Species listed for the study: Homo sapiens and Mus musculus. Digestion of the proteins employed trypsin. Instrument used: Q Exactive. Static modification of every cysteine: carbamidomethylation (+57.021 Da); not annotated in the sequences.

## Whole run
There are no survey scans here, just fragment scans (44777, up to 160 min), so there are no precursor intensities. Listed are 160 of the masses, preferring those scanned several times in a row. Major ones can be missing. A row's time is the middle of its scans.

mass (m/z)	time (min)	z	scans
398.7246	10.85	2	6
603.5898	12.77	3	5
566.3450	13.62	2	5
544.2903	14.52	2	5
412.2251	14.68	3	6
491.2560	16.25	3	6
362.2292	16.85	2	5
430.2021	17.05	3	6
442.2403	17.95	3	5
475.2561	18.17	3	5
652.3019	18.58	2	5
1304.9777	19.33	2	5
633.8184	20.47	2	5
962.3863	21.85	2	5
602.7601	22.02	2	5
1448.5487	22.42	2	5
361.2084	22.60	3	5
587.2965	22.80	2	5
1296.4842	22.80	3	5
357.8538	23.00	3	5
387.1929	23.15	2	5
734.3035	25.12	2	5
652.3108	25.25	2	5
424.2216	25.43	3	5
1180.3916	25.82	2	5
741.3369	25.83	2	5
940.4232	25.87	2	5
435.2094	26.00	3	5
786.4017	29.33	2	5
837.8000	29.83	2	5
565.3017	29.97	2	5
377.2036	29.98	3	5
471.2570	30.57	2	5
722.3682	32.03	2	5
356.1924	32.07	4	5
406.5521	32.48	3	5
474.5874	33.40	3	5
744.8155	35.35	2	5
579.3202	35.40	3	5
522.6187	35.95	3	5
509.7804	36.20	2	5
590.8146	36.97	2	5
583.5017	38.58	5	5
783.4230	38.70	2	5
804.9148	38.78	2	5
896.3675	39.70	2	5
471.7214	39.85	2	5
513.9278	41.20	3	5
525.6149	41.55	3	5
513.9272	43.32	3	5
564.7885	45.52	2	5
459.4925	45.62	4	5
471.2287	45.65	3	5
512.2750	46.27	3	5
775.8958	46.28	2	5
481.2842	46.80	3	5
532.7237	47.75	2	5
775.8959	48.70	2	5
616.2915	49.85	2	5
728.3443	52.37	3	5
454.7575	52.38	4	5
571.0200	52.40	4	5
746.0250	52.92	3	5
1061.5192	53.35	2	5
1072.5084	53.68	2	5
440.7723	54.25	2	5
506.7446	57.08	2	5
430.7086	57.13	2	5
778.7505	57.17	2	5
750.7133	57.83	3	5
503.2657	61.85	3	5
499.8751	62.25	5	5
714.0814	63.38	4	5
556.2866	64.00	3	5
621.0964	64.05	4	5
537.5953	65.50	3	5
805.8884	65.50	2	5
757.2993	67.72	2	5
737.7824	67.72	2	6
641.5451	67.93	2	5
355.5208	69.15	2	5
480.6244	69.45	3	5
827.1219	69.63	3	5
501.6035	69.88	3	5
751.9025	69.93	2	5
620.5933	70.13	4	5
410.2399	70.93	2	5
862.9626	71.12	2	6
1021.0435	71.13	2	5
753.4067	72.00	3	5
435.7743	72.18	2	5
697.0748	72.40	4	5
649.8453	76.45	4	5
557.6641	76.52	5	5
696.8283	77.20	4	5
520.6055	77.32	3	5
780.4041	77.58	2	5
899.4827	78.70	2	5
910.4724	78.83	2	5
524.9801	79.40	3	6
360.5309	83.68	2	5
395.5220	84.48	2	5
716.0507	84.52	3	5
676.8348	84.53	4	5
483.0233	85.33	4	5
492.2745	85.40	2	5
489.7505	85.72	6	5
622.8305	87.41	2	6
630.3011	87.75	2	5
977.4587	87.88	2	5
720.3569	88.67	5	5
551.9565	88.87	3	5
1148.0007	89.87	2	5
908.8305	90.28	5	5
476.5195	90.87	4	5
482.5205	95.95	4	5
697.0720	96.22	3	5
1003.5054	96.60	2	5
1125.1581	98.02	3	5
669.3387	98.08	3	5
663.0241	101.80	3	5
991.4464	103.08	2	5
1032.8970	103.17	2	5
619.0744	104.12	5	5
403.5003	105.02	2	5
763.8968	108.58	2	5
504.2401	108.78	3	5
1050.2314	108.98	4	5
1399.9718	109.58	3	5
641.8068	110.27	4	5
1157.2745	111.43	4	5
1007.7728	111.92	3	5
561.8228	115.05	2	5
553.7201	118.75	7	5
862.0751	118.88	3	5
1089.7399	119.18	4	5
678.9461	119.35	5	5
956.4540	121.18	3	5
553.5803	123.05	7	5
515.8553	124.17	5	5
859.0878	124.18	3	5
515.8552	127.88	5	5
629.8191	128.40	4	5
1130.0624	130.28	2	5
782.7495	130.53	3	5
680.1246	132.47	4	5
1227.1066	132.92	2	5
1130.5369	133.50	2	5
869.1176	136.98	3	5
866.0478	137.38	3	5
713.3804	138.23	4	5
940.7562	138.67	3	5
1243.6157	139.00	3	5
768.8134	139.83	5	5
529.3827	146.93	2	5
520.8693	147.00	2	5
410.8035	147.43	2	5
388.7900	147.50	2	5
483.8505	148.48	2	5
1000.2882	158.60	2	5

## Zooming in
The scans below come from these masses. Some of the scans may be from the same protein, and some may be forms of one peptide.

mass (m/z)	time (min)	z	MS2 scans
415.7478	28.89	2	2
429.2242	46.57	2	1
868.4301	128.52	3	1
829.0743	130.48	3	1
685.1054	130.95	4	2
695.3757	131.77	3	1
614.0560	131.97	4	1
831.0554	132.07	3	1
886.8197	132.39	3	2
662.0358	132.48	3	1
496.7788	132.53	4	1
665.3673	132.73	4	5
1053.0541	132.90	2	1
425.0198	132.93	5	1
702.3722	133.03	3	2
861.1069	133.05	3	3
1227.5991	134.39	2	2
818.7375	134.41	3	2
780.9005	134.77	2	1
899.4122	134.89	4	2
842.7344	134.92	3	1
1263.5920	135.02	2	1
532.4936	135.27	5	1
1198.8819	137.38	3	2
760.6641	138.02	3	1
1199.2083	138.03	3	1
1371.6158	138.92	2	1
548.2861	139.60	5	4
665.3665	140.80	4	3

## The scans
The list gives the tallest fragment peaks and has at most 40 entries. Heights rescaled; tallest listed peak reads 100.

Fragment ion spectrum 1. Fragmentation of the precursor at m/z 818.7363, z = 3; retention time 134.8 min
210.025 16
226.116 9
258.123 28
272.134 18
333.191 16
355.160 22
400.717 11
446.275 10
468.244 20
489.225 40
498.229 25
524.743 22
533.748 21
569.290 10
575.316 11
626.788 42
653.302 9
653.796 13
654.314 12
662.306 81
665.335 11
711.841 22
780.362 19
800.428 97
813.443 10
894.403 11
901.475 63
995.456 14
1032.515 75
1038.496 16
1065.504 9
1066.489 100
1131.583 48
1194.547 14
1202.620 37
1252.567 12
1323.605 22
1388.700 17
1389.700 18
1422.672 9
Peak labels: 333.191 is y2, 446.275 is y3, 575.316 is y4, 800.428 is y6, 400.717 is y6(2+), 901.475 is y7, 1032.515 is y8, 1131.583 is y9, 1202.620 is y10, 1388.700 is y11, 272.134 is b2, 665.335 is b7, 780.362 is b8, 894.403 is b9, 995.456 is b10, 498.229 is b10(2+), 1066.489 is b11, 533.748 is b11(2+), 1252.567 is b12, 626.788 is b12(2+), 1323.605 is b13, 662.306 is b13(2+), 1422.672 is b14, 711.841 is b14(2+), 489.225 is b10-18(2+), 524.743 is b11-18(2+), 653.302 is b13-18(2+), 653.796 is b13-17(2+), 1038.496 is a11, 226.116 is internal-PQ, 258.123 is internal-AW, 355.160 is internal-PQE, 468.244 is internal-PQEL, 1389.700 is y11 isotope
Leading candidate: N[Deamidated]RPPGAADNTAWAVMTPQELWK
Assignment confidence: 95%
Protein: Clustered mitochondria protein homolog (Cluh, Q5SW19, Mus musculus)

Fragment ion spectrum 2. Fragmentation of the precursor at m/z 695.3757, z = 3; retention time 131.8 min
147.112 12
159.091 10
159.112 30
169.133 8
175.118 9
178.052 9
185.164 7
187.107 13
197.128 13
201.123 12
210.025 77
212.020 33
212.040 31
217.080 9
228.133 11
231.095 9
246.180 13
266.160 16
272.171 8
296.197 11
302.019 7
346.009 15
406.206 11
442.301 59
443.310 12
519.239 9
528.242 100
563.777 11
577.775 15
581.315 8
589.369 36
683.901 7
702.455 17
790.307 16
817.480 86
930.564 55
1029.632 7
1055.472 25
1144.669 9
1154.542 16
Peak labels: 147.112 is y1, 246.180 is y2, 442.301 is y4, 589.369 is y5, 702.455 is y6, 817.480 is y7, 930.564 is y8, 1029.632 is y9, 1144.669 is y10, 266.160 is b2, 581.315 is b5, 406.206 is b7(2+), 1055.472 is b9, 528.242 is b9(2+), 1154.542 is b10, 577.775 is b10(2+), 519.239 is b9-18(2+), 169.133 is internal-PV-28, 197.128 is internal-PV, 231.095 is internal-TE, 296.197 is internal-PVV
Leading candidate: HKPAFTEEDVLN[Deamidated]IFPVVK
Assignment confidence: 99%
Protein: Clustered mitochondria protein homolog (Cluh, Q5SW19, Mus musculus)

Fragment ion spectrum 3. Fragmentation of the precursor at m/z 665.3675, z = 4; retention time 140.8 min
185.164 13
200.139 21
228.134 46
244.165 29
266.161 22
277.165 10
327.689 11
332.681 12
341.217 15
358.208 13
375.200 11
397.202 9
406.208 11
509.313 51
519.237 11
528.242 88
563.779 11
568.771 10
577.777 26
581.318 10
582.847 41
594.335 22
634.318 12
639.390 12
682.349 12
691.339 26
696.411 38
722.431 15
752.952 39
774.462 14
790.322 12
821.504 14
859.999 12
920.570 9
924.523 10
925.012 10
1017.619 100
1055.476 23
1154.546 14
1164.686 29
Compared with scan 2, the neutral mass is about 574.34 Da heavier. The peaks in common include that scan's b2, b5, b7(2+), b9, b9(2+), b10 and b10(2+).
Peak labels: 244.165 is y2, 358.208 is y3, 594.335 is y5, 722.431 is y6, 821.504 is y7, 920.570 is y8, 1017.619 is y9, 509.313 is y9(2+), 1164.686 is y10, 582.847 is y10(2+), 639.390 is y11(2+), 696.411 is y12(2+), 752.952 is y13(2+), 859.999 is y15(2+), 924.523 is y16(2+), 266.161 is b2, 581.318 is b5, 406.208 is b7(2+), 1055.476 is b9, 528.242 is b9(2+), 1154.546 is b10, 577.777 is b10(2+), 634.318 is b11(2+), 691.339 is b12(2+), 332.681 is b6-18(2+), 397.202 is b7-18(2+), 519.237 is b9-18(2+), 568.771 is b10-18(2+), 200.139 is internal-LN-28, 228.134 is internal-LN, 341.217 is internal-LNI, 375.200 is internal-NIF
Leading candidate: HKPAFTEEDVLNIFPVVKHVNPK
Assignment confidence: 99%
Protein: Clustered mitochondria protein homolog (Cluh, Q5SW19, Mus musculus)

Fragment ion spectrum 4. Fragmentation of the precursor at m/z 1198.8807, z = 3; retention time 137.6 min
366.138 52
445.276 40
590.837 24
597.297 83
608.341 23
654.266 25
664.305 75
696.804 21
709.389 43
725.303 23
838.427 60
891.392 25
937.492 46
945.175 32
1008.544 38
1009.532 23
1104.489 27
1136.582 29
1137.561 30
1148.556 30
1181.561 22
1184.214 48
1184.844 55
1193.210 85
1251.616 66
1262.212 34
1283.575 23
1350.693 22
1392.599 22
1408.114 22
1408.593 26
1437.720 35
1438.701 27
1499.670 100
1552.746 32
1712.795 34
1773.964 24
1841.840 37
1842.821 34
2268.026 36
Peak labels: 445.276 is y4, 608.341 is y5, 709.389 is y6, 838.427 is y7, 937.492 is y8, 1008.544 is y9, 1136.582 is y10, 1251.616 is y11, 1350.693 is y12, 1437.720 is y13, 1552.746 is y14, 1712.795 is y15, 1841.840 is y16, 654.266 is b5, 725.303 is b6, 1392.599 is b11, 696.804 is b11(2+), 1193.210 is prec-17(3+)
Leading candidate: NICHEAKNYFDFTLECDSVDQAVETYGLQK
Assignment confidence: 99%
Protein: Clustered mitochondria protein homolog (Cluh, Q5SW19, Mus musculus)

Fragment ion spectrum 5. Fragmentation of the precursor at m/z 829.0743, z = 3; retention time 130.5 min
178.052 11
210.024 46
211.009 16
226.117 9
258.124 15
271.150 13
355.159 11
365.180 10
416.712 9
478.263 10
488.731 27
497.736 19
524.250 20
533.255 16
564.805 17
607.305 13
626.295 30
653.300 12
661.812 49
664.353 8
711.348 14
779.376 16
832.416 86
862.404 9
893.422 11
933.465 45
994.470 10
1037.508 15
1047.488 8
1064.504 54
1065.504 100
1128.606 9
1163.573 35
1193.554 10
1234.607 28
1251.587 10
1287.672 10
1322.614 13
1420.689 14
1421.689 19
Peak labels: 365.180 is y2, 478.263 is y3, 607.305 is y4, 832.416 is y6, 416.712 is y6(2+), 933.465 is y7, 1064.504 is y8, 1163.573 is y9, 1234.607 is y10, 1420.689 is y11, 271.150 is b2, 664.353 is b7, 779.376 is b8, 893.422 is b9, 994.470 is b10, 497.736 is b10(2+), 1065.504 is b11, 533.255 is b11(2+), 1251.587 is b12, 626.295 is b12(2+), 1322.614 is b13, 661.812 is b13(2+), 1421.689 is b14, 711.348 is b14(2+), 488.731 is b10-18(2+), 1047.488 is b11-18, 524.250 is b11-18(2+), 653.300 is b13-17(2+), 1037.508 is a11, 226.117 is internal-PQ, 258.124 is internal-AW, 355.159 is internal-PQE
Leading candidate: NRPPGAADNTAWAVMTPQELW[Dioxidation]K
Assignment confidence: 90%
Protein: Clustered mitochondria protein homolog (Cluh, Q5SW19, Mus musculus)

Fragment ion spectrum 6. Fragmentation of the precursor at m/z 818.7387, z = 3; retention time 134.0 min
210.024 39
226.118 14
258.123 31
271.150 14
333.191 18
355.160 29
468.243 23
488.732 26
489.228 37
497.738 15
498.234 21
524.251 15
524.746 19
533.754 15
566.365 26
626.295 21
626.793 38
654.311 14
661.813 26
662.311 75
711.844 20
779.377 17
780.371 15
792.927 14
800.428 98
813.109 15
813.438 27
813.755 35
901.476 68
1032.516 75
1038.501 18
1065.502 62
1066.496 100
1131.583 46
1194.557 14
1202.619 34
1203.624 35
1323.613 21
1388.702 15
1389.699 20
Peak labels: 333.191 is y2, 800.428 is y6, 901.476 is y7, 1032.516 is y8, 1131.583 is y9, 1202.619 is y10, 1388.702 is y11, 271.150 is b2, 779.377 is b8, 498.234 is b10(2+), 1066.496 is b11, 533.754 is b11(2+), 626.793 is b12(2+), 1323.613 is b13, 662.311 is b13(2+), 711.844 is b14(2+), 489.228 is b10-18(2+), 524.746 is b11-18(2+), 1038.501 is a11, 226.118 is internal-PQ, 258.123 is internal-AW, 355.160 is internal-PQE, 468.243 is internal-PQEL, 1203.624 is y10 isotope, 1389.699 is y11 isotope
Leading candidate: NRPPGAADN[Deamidated]TAWAVMTPQELWK
Assignment confidence: 45%
Runners-up: NRPPGAADNTAWAVMTPQELWK with an M+1 precursor (prob. 30%); other (prob. 25%)
Protein: Clustered mitochondria protein homolog (Cluh, Q5SW19, Mus musculus), if the peptide is right

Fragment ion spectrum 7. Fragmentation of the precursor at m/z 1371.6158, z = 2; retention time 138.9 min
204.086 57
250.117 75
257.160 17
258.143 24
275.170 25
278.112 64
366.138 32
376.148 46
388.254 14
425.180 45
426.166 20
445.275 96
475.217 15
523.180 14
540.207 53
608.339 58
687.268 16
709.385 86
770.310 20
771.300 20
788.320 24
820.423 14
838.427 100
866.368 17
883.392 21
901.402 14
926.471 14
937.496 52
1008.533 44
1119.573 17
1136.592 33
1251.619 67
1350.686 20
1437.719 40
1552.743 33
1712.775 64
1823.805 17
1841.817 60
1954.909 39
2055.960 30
Relative to scan 4, the neutral mass is about 852.40 Da lighter. Shared peaks include scan 4's y9, y10, y11, y12, y13, y14, y15 and y16. Moved by the same mass: scan 4's b11 to 540.207 (b4 here).
Peak labels: 275.170 is y2, 388.254 is y3, 445.275 is y4, 608.339 is y5, 709.385 is y6, 838.427 is y7, 937.496 is y8, 1008.533 is y9, 1136.592 is y10, 1251.619 is y11, 1350.686 is y12, 1437.719 is y13, 1552.743 is y14, 1712.775 is y15, 1841.817 is y16, 1954.909 is y17, 2055.960 is y18, 278.112 is b2, 425.180 is b3, 540.207 is b4, 687.268 is b5, 788.320 is b6, 901.402 is b7, 257.160 is y2-18, 258.143 is y2-17, 820.423 is y7-18, 1119.573 is y10-17, 1823.805 is y16-18, 523.180 is b4-17, 770.310 is b6-18, 771.300 is b6-17, 883.392 is b7-18, 250.117 is a2, 426.166 is internal-YFD
Leading candidate: NYFDFTLECDSVDQAVETYGLQK
Assignment confidence: 99%
Protein: Clustered mitochondria protein homolog (Cluh, Q5SW19, Mus musculus)

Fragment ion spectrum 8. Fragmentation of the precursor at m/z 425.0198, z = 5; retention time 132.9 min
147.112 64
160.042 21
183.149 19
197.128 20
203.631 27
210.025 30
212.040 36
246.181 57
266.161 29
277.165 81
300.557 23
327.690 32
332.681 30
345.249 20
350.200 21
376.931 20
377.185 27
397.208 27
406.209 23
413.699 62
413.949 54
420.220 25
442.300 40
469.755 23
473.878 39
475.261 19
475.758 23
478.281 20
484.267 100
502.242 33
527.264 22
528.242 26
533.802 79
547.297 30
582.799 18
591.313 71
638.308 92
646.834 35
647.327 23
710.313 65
Peak labels: no assignments
Leading candidate: no peptide assigned

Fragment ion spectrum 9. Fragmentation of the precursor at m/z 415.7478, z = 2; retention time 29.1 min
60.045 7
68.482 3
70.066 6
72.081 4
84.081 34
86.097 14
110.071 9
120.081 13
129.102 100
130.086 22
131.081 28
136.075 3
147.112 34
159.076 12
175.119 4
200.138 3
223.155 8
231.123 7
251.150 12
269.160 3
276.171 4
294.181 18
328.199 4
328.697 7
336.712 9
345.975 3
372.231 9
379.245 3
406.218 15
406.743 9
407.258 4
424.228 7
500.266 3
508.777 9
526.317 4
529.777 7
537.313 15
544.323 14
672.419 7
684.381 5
Peak labels: 147.112 is y1, 294.181 is y2, 544.323 is y4, 672.419 is y5, 336.712 is y5(2+), 372.231 is y6(2+), 159.076 is b2, 424.228 is b4, 537.313 is b5, 269.160 is b5(2+), 684.381 is b6, 129.102 is y1-18, 130.086 is y1-17, 276.171 is y2-18, 328.199 is y5-17(2+), 406.218 is b4-18, 60.045 is a1, 131.081 is a2, 406.743 is prec-18(2+), 200.138 is internal-AK, 223.155 is internal-HI-28, 251.150 is internal-HI, 379.245 is internal-KHI, 84.081 is immonium K-17, 86.097 is immonium L/I, 110.071 is immonium H, 120.081 is immonium F
Leading candidate: SAKHIFK
Assignment confidence: 99%
Protein: Clustered mitochondria protein homolog (Cluh, Q5SW19, Mus musculus)

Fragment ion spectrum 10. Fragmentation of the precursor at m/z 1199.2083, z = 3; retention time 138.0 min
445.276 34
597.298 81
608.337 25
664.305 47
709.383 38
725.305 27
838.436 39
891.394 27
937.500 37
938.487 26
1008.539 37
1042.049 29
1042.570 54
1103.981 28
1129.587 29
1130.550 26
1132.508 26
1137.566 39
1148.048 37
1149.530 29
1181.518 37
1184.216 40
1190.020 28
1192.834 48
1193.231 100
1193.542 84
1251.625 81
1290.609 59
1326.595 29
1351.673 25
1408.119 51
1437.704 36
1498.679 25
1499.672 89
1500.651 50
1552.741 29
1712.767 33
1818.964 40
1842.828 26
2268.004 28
Peak labels: 445.276 is y4, 608.337 is y5, 709.383 is y6, 838.436 is y7, 937.500 is y8, 1008.539 is y9, 1251.625 is y11, 1437.704 is y13, 1552.741 is y14, 1712.767 is y15, 725.305 is b6
Leading candidate: NICHEAKNYFDFTLECDSVDQAVETYGLQK with an M+1 precursor
Assignment confidence: 50%
Runners-up: NICHEAKN[Deamidated]YFDFTLECDSVDQAVETYGLQK (prob. 25%); other (prob. 25%)
Protein: Clustered mitochondria protein homolog (Cluh, Q5SW19, Mus musculus), if the peptide is right

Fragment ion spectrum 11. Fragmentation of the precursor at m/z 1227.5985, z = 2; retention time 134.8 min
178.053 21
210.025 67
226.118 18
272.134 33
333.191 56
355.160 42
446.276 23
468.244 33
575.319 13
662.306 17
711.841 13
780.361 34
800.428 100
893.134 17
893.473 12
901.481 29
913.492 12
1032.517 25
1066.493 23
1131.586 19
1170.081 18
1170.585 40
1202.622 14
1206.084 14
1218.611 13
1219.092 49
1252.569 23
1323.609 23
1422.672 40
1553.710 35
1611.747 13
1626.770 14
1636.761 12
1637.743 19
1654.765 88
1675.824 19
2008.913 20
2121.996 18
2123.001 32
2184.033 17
Same neutral mass as scan 1, at another charge and at about the same time. The peaks in common include scan 1's y2, y3, y4, y6, y7, y8, y9 and y10.
Peak labels: 333.191 is y2, 446.276 is y3, 575.319 is y4, 800.428 is y6, 901.481 is y7, 1032.517 is y8, 1131.586 is y9, 1202.622 is y10, 1170.081 is y21(2+), 272.134 is b2, 780.361 is b8, 1066.493 is b11, 1252.569 is b12, 1323.609 is b13, 662.306 is b13(2+), 1422.672 is b14, 711.841 is b14(2+), 1553.710 is b15, 1654.765 is b16, 2008.913 is b19, 2121.996 is b20, 1636.761 is b16-18, 1637.743 is b16-17, 1626.770 is a16, 1219.092 is prec-17(2+), 226.118 is internal-PQ, 355.160 is internal-PQE, 468.244 is internal-PQEL, 1170.585 is y21(2+) isotope, 2123.001 is b20 isotope
Leading candidate: N[Deamidated]RPPGAADNTAWAVMTPQELWK
Assignment confidence: 95%
Protein: Clustered mitochondria protein homolog (Cluh, Q5SW19, Mus musculus)

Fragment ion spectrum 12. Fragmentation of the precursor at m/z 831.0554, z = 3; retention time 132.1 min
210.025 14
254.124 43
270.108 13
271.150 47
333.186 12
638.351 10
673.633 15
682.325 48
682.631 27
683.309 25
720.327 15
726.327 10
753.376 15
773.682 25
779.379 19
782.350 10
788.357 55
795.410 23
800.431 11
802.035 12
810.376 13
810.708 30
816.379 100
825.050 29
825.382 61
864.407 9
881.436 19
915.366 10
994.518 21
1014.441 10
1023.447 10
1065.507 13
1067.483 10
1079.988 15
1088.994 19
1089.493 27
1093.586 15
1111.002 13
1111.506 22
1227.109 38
Peak labels: no assignments
Leading candidate: unassigned

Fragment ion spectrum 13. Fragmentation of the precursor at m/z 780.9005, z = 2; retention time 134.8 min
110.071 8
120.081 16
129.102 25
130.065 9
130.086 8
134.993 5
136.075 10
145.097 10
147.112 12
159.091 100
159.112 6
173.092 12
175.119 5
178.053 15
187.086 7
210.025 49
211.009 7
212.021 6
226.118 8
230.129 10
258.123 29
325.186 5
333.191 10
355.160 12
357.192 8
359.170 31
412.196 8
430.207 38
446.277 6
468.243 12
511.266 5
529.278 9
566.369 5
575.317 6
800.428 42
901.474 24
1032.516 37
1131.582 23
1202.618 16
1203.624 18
Relative to scan 11, this peptide measures about 893.40 Da lighter. Shared peaks include scan 11's y2, y3, y4, y6, y7, y8, y9 and y10. Moved by the same mass: scan 11's b11 to 173.092 (b2 here), b12 to 359.170 (b3 here), b13 to 430.207 (b4 here), b14 to 529.278 (b5 here).
Peak labels: 147.112 is y1, 333.191 is y2, 446.277 is y3, 575.317 is y4, 800.428 is y6, 901.474 is y7, 1032.516 is y8, 1131.582 is y9, 1202.618 is y10, 173.092 is b2, 359.170 is b3, 430.207 is b4, 529.278 is b5, 129.102 is y1-18, 130.086 is y1-17, 412.196 is b4-18, 511.266 is b5-18, 145.097 is a2, 226.118 is internal-PQ, 230.129 is internal-AW-28, 258.123 is internal-AW, 355.160 is internal-PQE, 357.192 is internal-WAV, 468.243 is internal-PQEL, 159.091 is immonium W, 1203.624 is y10 isotope
Leading candidate: TAWAVMTPQELWK
Assignment confidence: 99%
Protein: Clustered mitochondria protein homolog (Cluh, Q5SW19, Mus musculus)

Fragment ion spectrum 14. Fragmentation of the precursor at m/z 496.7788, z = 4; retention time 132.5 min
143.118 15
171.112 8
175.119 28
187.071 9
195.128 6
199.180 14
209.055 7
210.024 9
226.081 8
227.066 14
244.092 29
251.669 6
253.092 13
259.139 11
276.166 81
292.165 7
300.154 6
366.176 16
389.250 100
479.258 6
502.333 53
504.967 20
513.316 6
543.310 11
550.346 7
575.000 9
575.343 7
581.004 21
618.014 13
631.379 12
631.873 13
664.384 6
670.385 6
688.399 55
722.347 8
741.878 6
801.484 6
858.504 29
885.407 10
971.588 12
Peak labels: 175.119 is y1, 276.166 is y2, 389.250 is y3, 195.128 is y3(2+), 502.333 is y4, 251.669 is y4(2+), 631.379 is y5, 688.399 is y6, 801.484 is y7, 858.504 is y8, 971.588 is y9, 550.346 is y10(2+), 631.873 is y11(2+), 504.967 is y13(3+), 543.310 is y14(3+), 581.004 is y15(3+), 244.092 is b2, 722.347 is b6, 885.407 is b7, 741.878 is b13(2+), 259.139 is y2-17, 670.385 is y6-18, 226.081 is b2-18, 227.066 is b2-17, 143.118 is internal-IG-28, 171.112 is internal-IG, 187.071 is internal-GE, 253.092 is internal-DH, 292.165 is internal-YK, 300.154 is internal-IGE, 366.176 is internal-LDH, 479.258 is internal-LDHI
Leading candidate: DQLDHIYKIGIGELITR
Assignment confidence: 99%
Protein: Clustered mitochondria protein homolog (Cluh, Q5SW19, Mus musculus)

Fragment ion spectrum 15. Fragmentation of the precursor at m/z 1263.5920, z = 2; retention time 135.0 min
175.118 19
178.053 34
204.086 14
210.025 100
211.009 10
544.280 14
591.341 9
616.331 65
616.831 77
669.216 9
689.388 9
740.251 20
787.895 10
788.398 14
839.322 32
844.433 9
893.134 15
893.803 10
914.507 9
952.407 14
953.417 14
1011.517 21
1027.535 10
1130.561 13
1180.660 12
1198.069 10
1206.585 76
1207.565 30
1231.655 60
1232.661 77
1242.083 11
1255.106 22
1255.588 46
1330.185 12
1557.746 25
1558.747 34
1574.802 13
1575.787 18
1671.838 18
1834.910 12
Peak labels: 175.118 is y1, 689.388 is y5, 1231.655 is y11, 616.331 is y11(2+), 787.895 is y14(2+), 844.433 is y15(2+), 669.216 is b5, 740.251 is b6, 839.322 is b7, 952.407 is b8, 1557.746 is y14-17, 616.831 is y11(2+) isotope, 788.398 is y14(2+) isotope, 953.417 is b8 isotope, 1232.661 is y11 isotope, 1558.747 is y14-17 isotope
Leading candidate: DCTEYAVLPMDGATLAEVMRQR
Assignment confidence: 90%
Protein: Clustered mitochondria protein homolog (Cluh, Q5SW19, Mus musculus)

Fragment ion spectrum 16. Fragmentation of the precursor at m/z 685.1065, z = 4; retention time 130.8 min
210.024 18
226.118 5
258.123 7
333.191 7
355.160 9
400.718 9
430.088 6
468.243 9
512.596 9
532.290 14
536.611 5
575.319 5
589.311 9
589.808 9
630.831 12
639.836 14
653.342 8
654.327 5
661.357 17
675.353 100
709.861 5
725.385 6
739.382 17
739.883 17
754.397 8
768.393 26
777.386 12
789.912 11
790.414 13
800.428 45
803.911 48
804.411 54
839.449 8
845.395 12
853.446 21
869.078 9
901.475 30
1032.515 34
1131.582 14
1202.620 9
Against scan 13, this peptide measures about 1176.61 Da heavier. The peaks in common include that scan's y2, y4, y6, y7, y8, y9 and y10.
Peak labels: 333.191 is y2, 575.319 is y4, 800.428 is y6, 400.718 is y6(2+), 901.475 is y7, 1032.515 is y8, 1131.582 is y9, 1202.620 is y10, 532.290 is b10(2+), 589.311 is b11(2+), 639.836 is b12(2+), 675.353 is b13(2+), 768.393 is b14(2+), 512.596 is b14(3+), 803.911 is b15(2+), 853.446 is b16(2+), 630.831 is b12-18(2+), 226.118 is internal-PQ, 258.123 is internal-AW, 355.160 is internal-PQE, 468.243 is internal-PQEL, 654.327 is internal-PQELW, 589.808 is b11(2+) isotope, 804.411 is b15(2+) isotope
Leading candidate: RKNRPPGAADNTAWAVMTPQELWK
Assignment confidence: 90%
Protein: Clustered mitochondria protein homolog (Cluh, Q5SW19, Mus musculus)

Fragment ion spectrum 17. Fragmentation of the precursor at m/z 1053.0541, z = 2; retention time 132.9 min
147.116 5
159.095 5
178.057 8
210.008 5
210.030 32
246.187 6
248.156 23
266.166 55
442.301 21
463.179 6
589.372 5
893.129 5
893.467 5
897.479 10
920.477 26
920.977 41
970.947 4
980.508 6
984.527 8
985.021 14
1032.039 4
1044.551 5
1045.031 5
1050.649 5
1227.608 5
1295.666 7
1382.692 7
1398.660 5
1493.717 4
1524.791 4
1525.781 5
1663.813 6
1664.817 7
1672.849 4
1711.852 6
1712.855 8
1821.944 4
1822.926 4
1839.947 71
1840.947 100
Peak labels: 442.301 is y4, 589.372 is y5, 1524.791 is y13, 1839.947 is y16, 920.477 is y16(2+), 984.527 is y17(2+), 1663.813 is b14, 1821.944 is y16-18, 1822.926 is y16-17, 1044.551 is prec-17(2+), 920.977 is y16(2+) isotope, 985.021 is y17(2+) isotope, 1525.781 is y13 isotope, 1664.817 is b14 isotope, 1840.947 is y16 isotope
Leading candidate: HKPAFTEEDVLNIFPVVK with a sodium ion in place of a proton (+21.982 Da); the site is not settled
Assignment confidence: 40%
Runners-up: other (prob. 60%)
Protein: Clustered mitochondria protein homolog (Cluh, Q5SW19, Mus musculus), if the peptide is right

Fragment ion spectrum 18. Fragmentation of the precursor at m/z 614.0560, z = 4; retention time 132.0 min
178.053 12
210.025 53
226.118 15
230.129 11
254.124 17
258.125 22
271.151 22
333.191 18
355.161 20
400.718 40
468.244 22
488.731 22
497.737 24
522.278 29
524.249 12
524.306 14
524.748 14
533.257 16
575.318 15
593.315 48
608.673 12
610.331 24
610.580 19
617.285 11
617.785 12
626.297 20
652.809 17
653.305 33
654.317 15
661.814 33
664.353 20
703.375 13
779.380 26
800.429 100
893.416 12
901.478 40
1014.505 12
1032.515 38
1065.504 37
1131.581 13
Relative to scan 11, the neutral mass is about 0.99 Da lighter. Shared peaks include scan 11's y2, y4, y6, y7, y8 and y9. Shifted by that mass, divided by the ion's charge: scan 11's b2 to 271.151, b8 to 779.380, b11 to 1065.504, b13(2+) to 661.814.
Peak labels: 333.191 is y2, 575.318 is y4, 703.375 is y5, 800.429 is y6, 400.718 is y6(2+), 901.478 is y7, 1032.515 is y8, 1131.581 is y9, 271.151 is b2, 522.278 is b5, 593.315 is b6, 664.353 is b7, 779.380 is b8, 893.416 is b9, 497.737 is b10(2+), 1065.504 is b11, 533.257 is b11(2+), 626.297 is b12(2+), 661.814 is b13(2+), 1014.505 is y8-18, 254.124 is b2-17, 488.731 is b10-18(2+), 524.249 is b11-18(2+), 524.748 is b11-17(2+), 617.285 is b12-18(2+), 617.785 is b12-17(2+), 652.809 is b13-18(2+), 653.305 is b13-17(2+), 226.118 is internal-PQ, 230.129 is internal-AW-28, 258.125 is internal-AW, 355.161 is internal-PQE, 468.244 is internal-PQEL
Leading candidate: NRPPGAADNTAWAVMTPQELWK
Assignment confidence: 99%
Protein: Clustered mitochondria protein homolog (Cluh, Q5SW19, Mus musculus)

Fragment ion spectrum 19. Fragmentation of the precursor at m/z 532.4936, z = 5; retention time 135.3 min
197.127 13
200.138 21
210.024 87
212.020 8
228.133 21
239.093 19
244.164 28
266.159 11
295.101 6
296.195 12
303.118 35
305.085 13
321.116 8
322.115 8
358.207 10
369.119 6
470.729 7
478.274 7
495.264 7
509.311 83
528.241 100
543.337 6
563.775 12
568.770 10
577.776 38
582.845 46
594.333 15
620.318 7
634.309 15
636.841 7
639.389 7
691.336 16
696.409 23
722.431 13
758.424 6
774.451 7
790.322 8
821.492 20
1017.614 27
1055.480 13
The same neutral mass as scan 3, in a different charge state, but 6 min earlier. Shared peaks include that scan's y5, y6, y7, y9, y9(2+), y10(2+), y11(2+) and y12(2+).
Peak labels: 244.164 is y2, 358.207 is y3, 594.333 is y5, 722.431 is y6, 821.492 is y7, 1017.614 is y9, 509.311 is y9(2+), 582.845 is y10(2+), 639.389 is y11(2+), 696.409 is y12(2+), 266.159 is b2, 470.729 is b8(2+), 1055.480 is b9, 528.241 is b9(2+), 577.776 is b10(2+), 691.336 is b12(2+), 568.770 is b10-18(2+), 197.127 is internal-PV, 200.138 is internal-LN-28, 228.133 is internal-LN, 296.195 is internal-PVV
Leading candidate: HKPAFTEEDVLNIFPVVKHVNPK
Assignment confidence: 99%
Protein: Clustered mitochondria protein homolog (Cluh, Q5SW19, Mus musculus)

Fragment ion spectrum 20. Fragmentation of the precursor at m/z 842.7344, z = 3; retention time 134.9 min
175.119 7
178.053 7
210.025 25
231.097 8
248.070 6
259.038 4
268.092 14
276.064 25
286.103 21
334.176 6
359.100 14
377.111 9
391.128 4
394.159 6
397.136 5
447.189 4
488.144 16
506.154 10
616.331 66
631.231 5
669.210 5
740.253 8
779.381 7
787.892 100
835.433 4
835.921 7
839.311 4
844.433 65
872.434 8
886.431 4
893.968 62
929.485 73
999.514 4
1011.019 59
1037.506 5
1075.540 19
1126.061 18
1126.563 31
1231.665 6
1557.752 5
The same neutral mass as scan 15, at another charge and at about the same time. The peaks in common include that scan's b6, y1, y11, y11(2+), y14(2+) and y15(2+).
Peak labels: 175.119 is y1, 1231.665 is y11, 616.331 is y11(2+), 787.892 is y14(2+), 844.433 is y15(2+), 893.968 is y16(2+), 929.485 is y17(2+), 1011.019 is y18(2+), 1075.540 is y19(2+), 1126.061 is y20(2+), 276.064 is b2, 377.111 is b3, 506.154 is b4, 740.253 is b6, 872.434 is y7-17, 1557.752 is y14-17, 779.381 is y14-17(2+), 835.433 is y15-18(2+), 835.921 is y15-17(2+), 359.100 is b3-18, 488.144 is b4-18, 248.070 is a2, 231.097 is internal-TE, 334.176 is internal-YAV, 391.128 is internal-CTE, 394.159 is internal-TEY, 1126.563 is y20(2+) isotope
Leading candidate: DCTEYAVLPMDGATLAEVMRQR
Assignment confidence: 90%
Protein: Clustered mitochondria protein homolog (Cluh, Q5SW19, Mus musculus)

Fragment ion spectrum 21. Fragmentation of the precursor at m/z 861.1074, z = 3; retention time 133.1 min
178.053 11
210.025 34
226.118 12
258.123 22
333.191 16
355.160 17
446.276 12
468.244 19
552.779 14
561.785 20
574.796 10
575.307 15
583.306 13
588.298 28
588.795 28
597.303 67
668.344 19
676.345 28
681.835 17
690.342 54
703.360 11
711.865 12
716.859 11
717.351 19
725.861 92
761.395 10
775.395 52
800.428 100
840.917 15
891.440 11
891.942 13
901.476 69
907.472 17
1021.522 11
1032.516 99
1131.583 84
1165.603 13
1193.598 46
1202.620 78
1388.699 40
Compared with scan 18, this peptide measures about 128.11 Da heavier. Recurring here: scan 18's y2, y6, y7, y8 and y9. Shifted by that mass, divided by the ion's charge: that scan's b8 to 907.472 (b9 here), b9 to 1021.522 (b10 here), b10(2+) to 561.785 (b11(2+) here), b11 to 1193.598 (b12 here), b11(2+) to 597.303 (b12(2+) here).
Peak labels: 333.191 is y2, 446.276 is y3, 800.428 is y6, 901.476 is y7, 1032.516 is y8, 1131.583 is y9, 1202.620 is y10, 1388.699 is y11, 907.472 is b9, 1021.522 is b10, 561.785 is b11(2+), 1193.598 is b12, 597.303 is b12(2+), 690.342 is b13(2+), 725.861 is b14(2+), 775.395 is b15(2+), 840.917 is b16(2+), 891.440 is b17(2+), 226.118 is b2-17, 552.779 is b11-18(2+), 588.298 is b12-18(2+), 588.795 is b12-17(2+), 681.835 is b13-17(2+), 716.859 is b14-18(2+), 717.351 is b14-17(2+), 1165.603 is a12, 258.123 is internal-AW, 355.160 is internal-PQE, 468.244 is internal-PQEL, 891.942 is b17(2+) isotope
Leading candidate: KNRPPGAADNTAWAVMTPQELWK
Assignment confidence: 99%
Protein: Clustered mitochondria protein homolog (Cluh, Q5SW19, Mus musculus)

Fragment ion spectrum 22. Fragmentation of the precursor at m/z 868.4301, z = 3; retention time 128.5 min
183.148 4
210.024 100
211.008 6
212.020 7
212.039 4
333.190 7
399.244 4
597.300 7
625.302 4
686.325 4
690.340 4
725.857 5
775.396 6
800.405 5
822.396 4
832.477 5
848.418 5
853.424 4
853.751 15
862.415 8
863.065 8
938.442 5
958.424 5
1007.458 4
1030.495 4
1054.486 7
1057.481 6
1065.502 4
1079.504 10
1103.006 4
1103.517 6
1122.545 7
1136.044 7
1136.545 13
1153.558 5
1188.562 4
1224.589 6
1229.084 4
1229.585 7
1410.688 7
Peak labels: 333.190 is y2, 597.300 is y4, 822.396 is y6, 1054.486 is y8, 1153.558 is y9, 1224.589 is y10, 1410.688 is y11, 1103.006 is y20(2+), 399.244 is b3, 1122.545 is b11, 690.340 is b13(2+), 725.857 is b14(2+), 775.396 is b15(2+), 1079.504 is b20(2+), 1136.044 is b21(2+), 1229.084 is b22(2+), 1136.545 is y9-17, 1229.585 is y22-17(2+), 862.415 is prec-18(3+), 1103.517 is y20(2+) isotope
Leading candidate: KNRPPGAADNTAWAVMTPQELWK, carrying a sodium ion in place of a proton (+21.982 Da) at an undetermined site
Assignment confidence: 40%
Runners-up: other (prob. 60%)
Protein: Clustered mitochondria protein homolog (Cluh, Q5SW19, Mus musculus), if the peptide is right

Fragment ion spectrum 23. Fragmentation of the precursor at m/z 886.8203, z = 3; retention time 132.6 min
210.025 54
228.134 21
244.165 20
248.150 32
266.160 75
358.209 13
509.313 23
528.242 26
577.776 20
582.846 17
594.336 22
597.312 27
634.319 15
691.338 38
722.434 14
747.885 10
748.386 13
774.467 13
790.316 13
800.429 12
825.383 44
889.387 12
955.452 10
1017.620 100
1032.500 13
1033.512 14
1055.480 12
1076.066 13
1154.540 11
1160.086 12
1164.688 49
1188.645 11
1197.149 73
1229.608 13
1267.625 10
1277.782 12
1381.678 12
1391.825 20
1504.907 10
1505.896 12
Same neutral mass as scan 3, in a different charge state, but 8 min earlier. Recurring here: scan 3's y2, y3, y5, y6, y9, y9(2+), y10 and y10(2+).
Peak labels: 244.165 is y2, 358.209 is y3, 594.336 is y5, 722.434 is y6, 1017.620 is y9, 509.313 is y9(2+), 1164.688 is y10, 582.846 is y10(2+), 1277.782 is y11, 1391.825 is y12, 1504.907 is y13, 1197.149 is y21(2+), 266.160 is b2, 1055.480 is b9, 528.242 is b9(2+), 1154.540 is b10, 577.776 is b10(2+), 1267.625 is b11, 634.319 is b11(2+), 1381.678 is b12, 691.338 is b12(2+), 747.885 is b13(2+), 1188.645 is y21-17(2+), 248.150 is b2-18, 228.134 is internal-LN, 748.386 is b13(2+) isotope
Leading candidate: HKPAFTEEDVLNIFPVVKHVNPK
Assignment confidence: 99%
Protein: Clustered mitochondria protein homolog (Cluh, Q5SW19, Mus musculus)

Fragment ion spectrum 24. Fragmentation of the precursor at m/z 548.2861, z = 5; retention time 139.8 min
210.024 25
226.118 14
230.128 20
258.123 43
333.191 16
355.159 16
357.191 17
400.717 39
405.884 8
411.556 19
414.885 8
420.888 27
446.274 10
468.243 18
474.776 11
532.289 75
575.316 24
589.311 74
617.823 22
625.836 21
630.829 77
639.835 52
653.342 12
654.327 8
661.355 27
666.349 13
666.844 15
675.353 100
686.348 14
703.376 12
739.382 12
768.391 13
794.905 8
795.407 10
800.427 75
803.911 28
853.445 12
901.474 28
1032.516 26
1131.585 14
Same neutral mass as scan 16, in a different charge state, but 9 min later. The peaks in common include scan 16's b16(2+), y2, y4, y6, y6(2+), y7, y8 and y9.
Peak labels: 333.191 is y2, 446.274 is y3, 575.316 is y4, 703.376 is y5, 800.427 is y6, 400.717 is y6(2+), 901.474 is y7, 1032.516 is y8, 1131.585 is y9, 474.776 is b9(2+), 532.289 is b10(2+), 589.311 is b11(2+), 639.835 is b12(2+), 675.353 is b13(2+), 768.391 is b14(2+), 803.911 is b15(2+), 853.445 is b16(2+), 686.348 is y5-17, 630.829 is b12-18(2+), 666.349 is b13-18(2+), 666.844 is b13-17(2+), 794.905 is b15-18(2+), 226.118 is internal-PQ, 230.128 is internal-AW-28, 258.123 is internal-AW, 355.159 is internal-PQE, 357.191 is internal-WAV, 468.243 is internal-PQEL, 654.327 is internal-PQELW, 795.407 is b15-18(2+) isotope
Leading candidate: RKNRPPGAADNTAWAVMTPQELWK
Assignment confidence: 99%
Protein: Clustered mitochondria protein homolog (Cluh, Q5SW19, Mus musculus)

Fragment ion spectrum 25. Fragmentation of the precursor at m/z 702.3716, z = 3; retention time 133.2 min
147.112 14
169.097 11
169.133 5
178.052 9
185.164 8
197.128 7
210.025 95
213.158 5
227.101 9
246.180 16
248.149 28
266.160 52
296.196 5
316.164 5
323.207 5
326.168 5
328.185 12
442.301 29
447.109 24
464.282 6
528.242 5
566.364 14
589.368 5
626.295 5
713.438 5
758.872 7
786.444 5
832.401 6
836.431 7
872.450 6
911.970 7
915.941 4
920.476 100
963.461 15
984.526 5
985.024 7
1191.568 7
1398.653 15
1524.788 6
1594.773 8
Peak labels: 147.112 is y1, 246.180 is y2, 442.301 is y4, 589.368 is y5, 1524.788 is y13, 836.431 is y14(2+), 920.476 is y16(2+), 984.526 is y17(2+), 266.160 is b2, 758.872 is b13(2+), 832.401 is b14(2+), 911.970 is y16-17(2+), 248.149 is b2-18, 169.097 is internal-PA, 169.133 is internal-PV-28, 185.164 is internal-VL-28, 197.128 is internal-PV, 213.158 is internal-VL, 296.196 is internal-PVV, 316.164 is internal-PAF, 985.024 is y17(2+) isotope
Leading candidate: HKPAFTEEDVLNIFPVVK plus a sodium ion in place of a proton (+21.982 Da), site not determined
Assignment confidence: 40%
Runners-up: other (prob. 60%)
Protein: Clustered mitochondria protein homolog (Cluh, Q5SW19, Mus musculus), if the peptide is right

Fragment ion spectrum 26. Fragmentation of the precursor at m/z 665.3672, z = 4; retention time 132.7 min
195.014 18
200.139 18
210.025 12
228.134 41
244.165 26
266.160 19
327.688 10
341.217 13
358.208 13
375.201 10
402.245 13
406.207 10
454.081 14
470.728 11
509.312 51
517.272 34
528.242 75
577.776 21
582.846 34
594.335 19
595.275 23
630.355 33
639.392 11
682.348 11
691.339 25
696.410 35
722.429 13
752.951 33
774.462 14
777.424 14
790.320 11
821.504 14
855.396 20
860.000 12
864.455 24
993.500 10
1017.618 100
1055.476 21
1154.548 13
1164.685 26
The same neutral mass as scan 23, in a different charge state and at about the same time. The peaks in common include scan 23's y2, y3, y5, y6, y9, y9(2+), y10 and y10(2+).
Peak labels: 244.165 is y2, 358.208 is y3, 594.335 is y5, 722.429 is y6, 821.504 is y7, 1017.618 is y9, 509.312 is y9(2+), 1164.685 is y10, 582.846 is y10(2+), 639.392 is y11(2+), 696.410 is y12(2+), 752.951 is y13(2+), 860.000 is y15(2+), 266.160 is b2, 406.207 is b7(2+), 470.728 is b8(2+), 1055.476 is b9, 528.242 is b9(2+), 1154.548 is b10, 577.776 is b10(2+), 691.339 is b12(2+), 200.139 is internal-LN-28, 228.134 is internal-LN, 341.217 is internal-LNI, 375.201 is internal-NIF
Leading candidate: HKPAFTEEDVLNIFPVVKHVNPK
Assignment confidence: 99%
Protein: Clustered mitochondria protein homolog (Cluh, Q5SW19, Mus musculus)

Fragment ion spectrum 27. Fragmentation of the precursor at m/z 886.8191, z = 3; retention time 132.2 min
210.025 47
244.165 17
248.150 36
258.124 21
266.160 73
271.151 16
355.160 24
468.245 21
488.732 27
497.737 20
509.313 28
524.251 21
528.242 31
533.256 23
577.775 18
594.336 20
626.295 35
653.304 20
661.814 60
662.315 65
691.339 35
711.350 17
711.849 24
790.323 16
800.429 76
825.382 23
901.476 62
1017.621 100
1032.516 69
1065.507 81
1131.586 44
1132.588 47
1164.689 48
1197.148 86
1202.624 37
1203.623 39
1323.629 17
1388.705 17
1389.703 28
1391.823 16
The same precursor as scan 23 and at about the same time. Shared peaks include that scan's b12(2+), y2, y5, y9, y9(2+), y10, y12 and y21(2+).
Peak labels: 244.165 is y2, 594.336 is y5, 1017.621 is y9, 509.313 is y9(2+), 1164.689 is y10, 1391.823 is y12, 1197.148 is y21(2+), 266.160 is b2, 528.242 is b9(2+), 577.775 is b10(2+), 691.339 is b12(2+), 248.150 is b2-18
Leading candidate: HKPAFTEEDVLNIFPVVKHVNPK
Assignment confidence: 90%
Protein: Clustered mitochondria protein homolog (Cluh, Q5SW19, Mus musculus)

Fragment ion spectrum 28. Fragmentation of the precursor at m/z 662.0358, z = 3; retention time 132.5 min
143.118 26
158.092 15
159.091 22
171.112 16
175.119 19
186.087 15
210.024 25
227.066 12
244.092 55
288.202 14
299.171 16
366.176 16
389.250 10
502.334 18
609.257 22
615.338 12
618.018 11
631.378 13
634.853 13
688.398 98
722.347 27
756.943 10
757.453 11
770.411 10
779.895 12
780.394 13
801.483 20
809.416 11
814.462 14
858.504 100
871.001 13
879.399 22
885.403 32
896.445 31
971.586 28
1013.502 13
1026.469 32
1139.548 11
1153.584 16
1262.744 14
Same neutral mass as scan 14, in a different charge state and at about the same time. Shared peaks include scan 14's y1, y3, y4, y5, y6, y7, y8 and y9.
Peak labels: 175.119 is y1, 389.250 is y3, 502.334 is y4, 631.378 is y5, 688.398 is y6, 801.483 is y7, 858.504 is y8, 971.586 is y9, 1262.744 is y11, 756.943 is y13(2+), 814.462 is y14(2+), 871.001 is y15(2+), 244.092 is b2, 609.257 is b5, 722.347 is b6, 885.403 is b7, 1013.502 is b8, 158.092 is y1-17, 227.066 is b2-17, 143.118 is internal-IG-28, 171.112 is internal-IG, 366.176 is internal-LDH
Leading candidate: DQLDHIYKIGIGELITR
Assignment confidence: 99%
Protein: Clustered mitochondria protein homolog (Cluh, Q5SW19, Mus musculus)
Likely also present: NALFCLDSAWK [z=2] - 186.087 is b2, 299.171 is b3, 879.399 is y7, 1026.469 is y8, 1139.548 is y9

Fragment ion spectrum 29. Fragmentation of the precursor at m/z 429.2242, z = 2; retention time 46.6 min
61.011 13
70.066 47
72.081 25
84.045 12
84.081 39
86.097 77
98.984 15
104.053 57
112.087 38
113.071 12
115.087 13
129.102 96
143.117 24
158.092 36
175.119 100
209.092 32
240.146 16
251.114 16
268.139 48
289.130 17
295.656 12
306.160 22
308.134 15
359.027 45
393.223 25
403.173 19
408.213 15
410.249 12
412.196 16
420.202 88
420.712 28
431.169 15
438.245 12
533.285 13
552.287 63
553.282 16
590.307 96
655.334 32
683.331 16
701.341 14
Peak labels: 175.119 is y1, 306.160 is y2, 420.202 is y3, 533.285 is y4, 590.307 is y5, 295.656 is y5(2+), 268.139 is b2, 438.245 is b4, 552.287 is b5, 683.331 is b6, 158.092 is y1-17, 289.130 is y2-17, 403.173 is y3-17, 251.114 is b2-17, 308.134 is b3-17, 84.045 is a1, 240.146 is a2, 410.249 is a4, 655.334 is a6, 420.712 is prec-17(2+), 86.097 is immonium L/I, 104.053 is immonium M, 112.087 is immonium R-17
Leading candidate: [Gln->pyro-Glu]-QRGINMR
Assignment confidence: 99%
Protein: Clustered mitochondria protein homolog (Cluh, Q5SW19, Mus musculus)

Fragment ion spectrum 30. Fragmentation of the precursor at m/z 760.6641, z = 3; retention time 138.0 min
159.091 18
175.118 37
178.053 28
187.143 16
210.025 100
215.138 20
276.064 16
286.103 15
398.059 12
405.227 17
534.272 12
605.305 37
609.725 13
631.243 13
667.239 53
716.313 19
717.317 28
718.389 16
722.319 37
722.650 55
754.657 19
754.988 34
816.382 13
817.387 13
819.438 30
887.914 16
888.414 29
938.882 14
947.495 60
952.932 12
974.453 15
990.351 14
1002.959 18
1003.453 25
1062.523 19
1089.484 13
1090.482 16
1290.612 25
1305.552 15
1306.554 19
Compared with scan 20, the neutral mass is about 246.21 Da lighter. Shared peaks include scan 20's b2 and y1. Shifted by that mass, divided by the ion's charge: scan 20's y20(2+) to 1002.959 (y18(2+) here).
Peak labels: 175.118 is y1, 405.227 is y3, 534.272 is y4, 605.305 is y5, 718.389 is y6, 819.438 is y7, 947.495 is y9, 1062.523 is y10, 1290.612 is y12, 1002.959 is y18(2+), 722.319 is y19(3+), 276.064 is b2, 754.657 is prec-18(3+), 754.988 is prec-17(3+), 722.650 is y19(3+) isotope, 1003.453 is y18(2+) isotope
Leading candidate: DCTEYAVLPMDGATLAEVMR and a potassium ion in place of a proton (+37.956 Da), position not fixed by the fragments
Assignment confidence: 90%
Protein: Clustered mitochondria protein homolog (Cluh, Q5SW19, Mus musculus)

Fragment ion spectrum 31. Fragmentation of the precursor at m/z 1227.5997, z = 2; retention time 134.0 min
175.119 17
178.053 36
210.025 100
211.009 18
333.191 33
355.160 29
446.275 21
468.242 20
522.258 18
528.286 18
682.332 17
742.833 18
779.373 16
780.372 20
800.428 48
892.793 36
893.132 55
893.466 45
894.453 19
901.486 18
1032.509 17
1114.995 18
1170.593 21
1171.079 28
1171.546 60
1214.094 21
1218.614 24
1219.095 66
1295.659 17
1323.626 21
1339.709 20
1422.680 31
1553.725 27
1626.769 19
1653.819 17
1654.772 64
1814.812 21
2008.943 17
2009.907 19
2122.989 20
Peak labels: 333.191 is y2, 446.275 is y3, 800.428 is y6, 901.486 is y7, 1032.509 is y8, 780.372 is b8, 1323.626 is b13, 1422.680 is b14, 1553.725 is b15, 1654.772 is b16, 2008.943 is b19, 1626.769 is a16, 1218.614 is prec-18(2+), 1219.095 is prec-17(2+), 355.160 is internal-PQE
Leading candidate: N[Deamidated]RPPGAADNTAWAVMTPQELWK
Assignment confidence: 40%
Runners-up: NRPPGAADN[Deamidated]TAWAVMTPQELWK (prob. 35%); other (prob. 25%)
Protein: Clustered mitochondria protein homolog (Cluh, Q5SW19, Mus musculus), if the peptide is right

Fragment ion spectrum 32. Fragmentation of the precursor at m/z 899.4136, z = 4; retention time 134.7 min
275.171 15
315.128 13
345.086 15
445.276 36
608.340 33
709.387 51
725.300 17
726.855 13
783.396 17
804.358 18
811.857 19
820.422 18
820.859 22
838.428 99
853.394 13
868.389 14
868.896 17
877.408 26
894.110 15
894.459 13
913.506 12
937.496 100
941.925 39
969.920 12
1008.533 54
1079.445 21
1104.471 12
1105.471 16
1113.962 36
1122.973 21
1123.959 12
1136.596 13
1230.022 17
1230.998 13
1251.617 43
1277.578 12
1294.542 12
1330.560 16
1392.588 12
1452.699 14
Same neutral mass as scan 4, in a different charge state, but 3 min earlier. The peaks in common include scan 4's y4, y5, y6, y7, y8, y9, y10 and y11.
Peak labels: 275.171 is y2, 445.276 is y4, 608.340 is y5, 709.387 is y6, 838.428 is y7, 937.496 is y8, 1008.533 is y9, 1136.596 is y10, 1251.617 is y11, 725.300 is b6, 853.394 is b7, 1277.578 is b10, 1392.588 is b11, 820.859 is b13(2+), 877.408 is b14(2+), 941.925 is b15(2+), 1079.445 is b17(2+), 1122.973 is b18(2+), 1230.022 is b20(2+), 820.422 is y7-18, 811.857 is b13-18(2+), 868.389 is b14-18(2+), 868.896 is b14-17(2+), 1113.962 is b18-18(2+), 315.128 is internal-DQA
Leading candidate: NICHEAKNYFDFTLECDSVDQAVETYGLQK
Assignment confidence: 99%
Protein: Clustered mitochondria protein homolog (Cluh, Q5SW19, Mus musculus)

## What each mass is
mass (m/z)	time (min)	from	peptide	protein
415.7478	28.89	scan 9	SAKHIFK	Cluh
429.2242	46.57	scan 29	[Gln->pyro-Glu]-QRGINMR	Cluh
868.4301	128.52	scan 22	KNRPPGAADNTAWAVMTPQELWK, carrying a sodium ion in place of a proton (+21.982 Da) at an undetermined site (only a guess)	Cluh, if the peptide is right
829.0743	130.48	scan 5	NRPPGAADNTAWAVMTPQELW[Dioxidation]K	Cluh
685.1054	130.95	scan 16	RKNRPPGAADNTAWAVMTPQELWK	Cluh
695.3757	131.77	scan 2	HKPAFTEEDVLN[Deamidated]IFPVVK	Cluh
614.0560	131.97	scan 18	NRPPGAADNTAWAVMTPQELWK	Cluh
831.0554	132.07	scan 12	unassigned	-
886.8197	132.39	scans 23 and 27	HKPAFTEEDVLNIFPVVKHVNPK	Cluh
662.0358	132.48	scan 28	DQLDHIYKIGIGELITR	Cluh
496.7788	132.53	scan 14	DQLDHIYKIGIGELITR	Cluh
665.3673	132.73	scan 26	HKPAFTEEDVLNIFPVVKHVNPK	Cluh
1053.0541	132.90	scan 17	HKPAFTEEDVLNIFPVVK with a sodium ion in place of a proton (+21.982 Da) (unlocalised) (only a guess)	Cluh, if the peptide is right
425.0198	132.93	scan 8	unassigned	-
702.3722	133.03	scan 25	HKPAFTEEDVLNIFPVVK + a sodium ion in place of a proton (+21.982 Da) (site open) (only a guess)	Cluh, if the peptide is right
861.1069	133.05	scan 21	KNRPPGAADNTAWAVMTPQELWK	Cluh
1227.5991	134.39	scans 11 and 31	N[Deamidated]RPPGAADNTAWAVMTPQELWK	Cluh
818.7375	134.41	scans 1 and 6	N[Deamidated]RPPGAADNTAWAVMTPQELWK	Cluh
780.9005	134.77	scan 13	TAWAVMTPQELWK	Cluh
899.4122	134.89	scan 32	NICHEAKNYFDFTLECDSVDQAVETYGLQK	Cluh
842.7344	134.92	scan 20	DCTEYAVLPMDGATLAEVMRQR	Cluh
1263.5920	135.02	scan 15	DCTEYAVLPMDGATLAEVMRQR	Cluh
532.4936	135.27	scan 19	HKPAFTEEDVLNIFPVVKHVNPK	Cluh
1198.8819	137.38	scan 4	NICHEAKNYFDFTLECDSVDQAVETYGLQK	Cluh
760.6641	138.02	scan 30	DCTEYAVLPMDGATLAEVMR, carrying a potassium ion in place of a proton (+37.956 Da) at an undetermined site	Cluh
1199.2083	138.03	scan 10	NICHEAKNYFDFTLECDSVDQAVETYGLQK with an M+1 precursor (uncertain)	Cluh, if the peptide is right
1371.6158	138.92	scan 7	NYFDFTLECDSVDQAVETYGLQK	Cluh
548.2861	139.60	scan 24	RKNRPPGAADNTAWAVMTPQELWK	Cluh
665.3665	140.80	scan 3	HKPAFTEEDVLNIFPVVKHVNPK	Cluh

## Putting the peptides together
- Scans 1, 2, 3, 4, 5, 7, 9, 11, 13, 14, 15, 16, 18, 19, 20, 21, 23, 24, 26, 27, 28, 29, 30 and 32: 13 peptides of Clustered mitochondria protein homolog (Cluh, Q5SW19, Mus musculus). These scans cover residues 763-789, 805-828, 875-928 and 954-976 of its 1315 residues. Scans 6, 10, 17, 22, 25 and 31 may belong here too.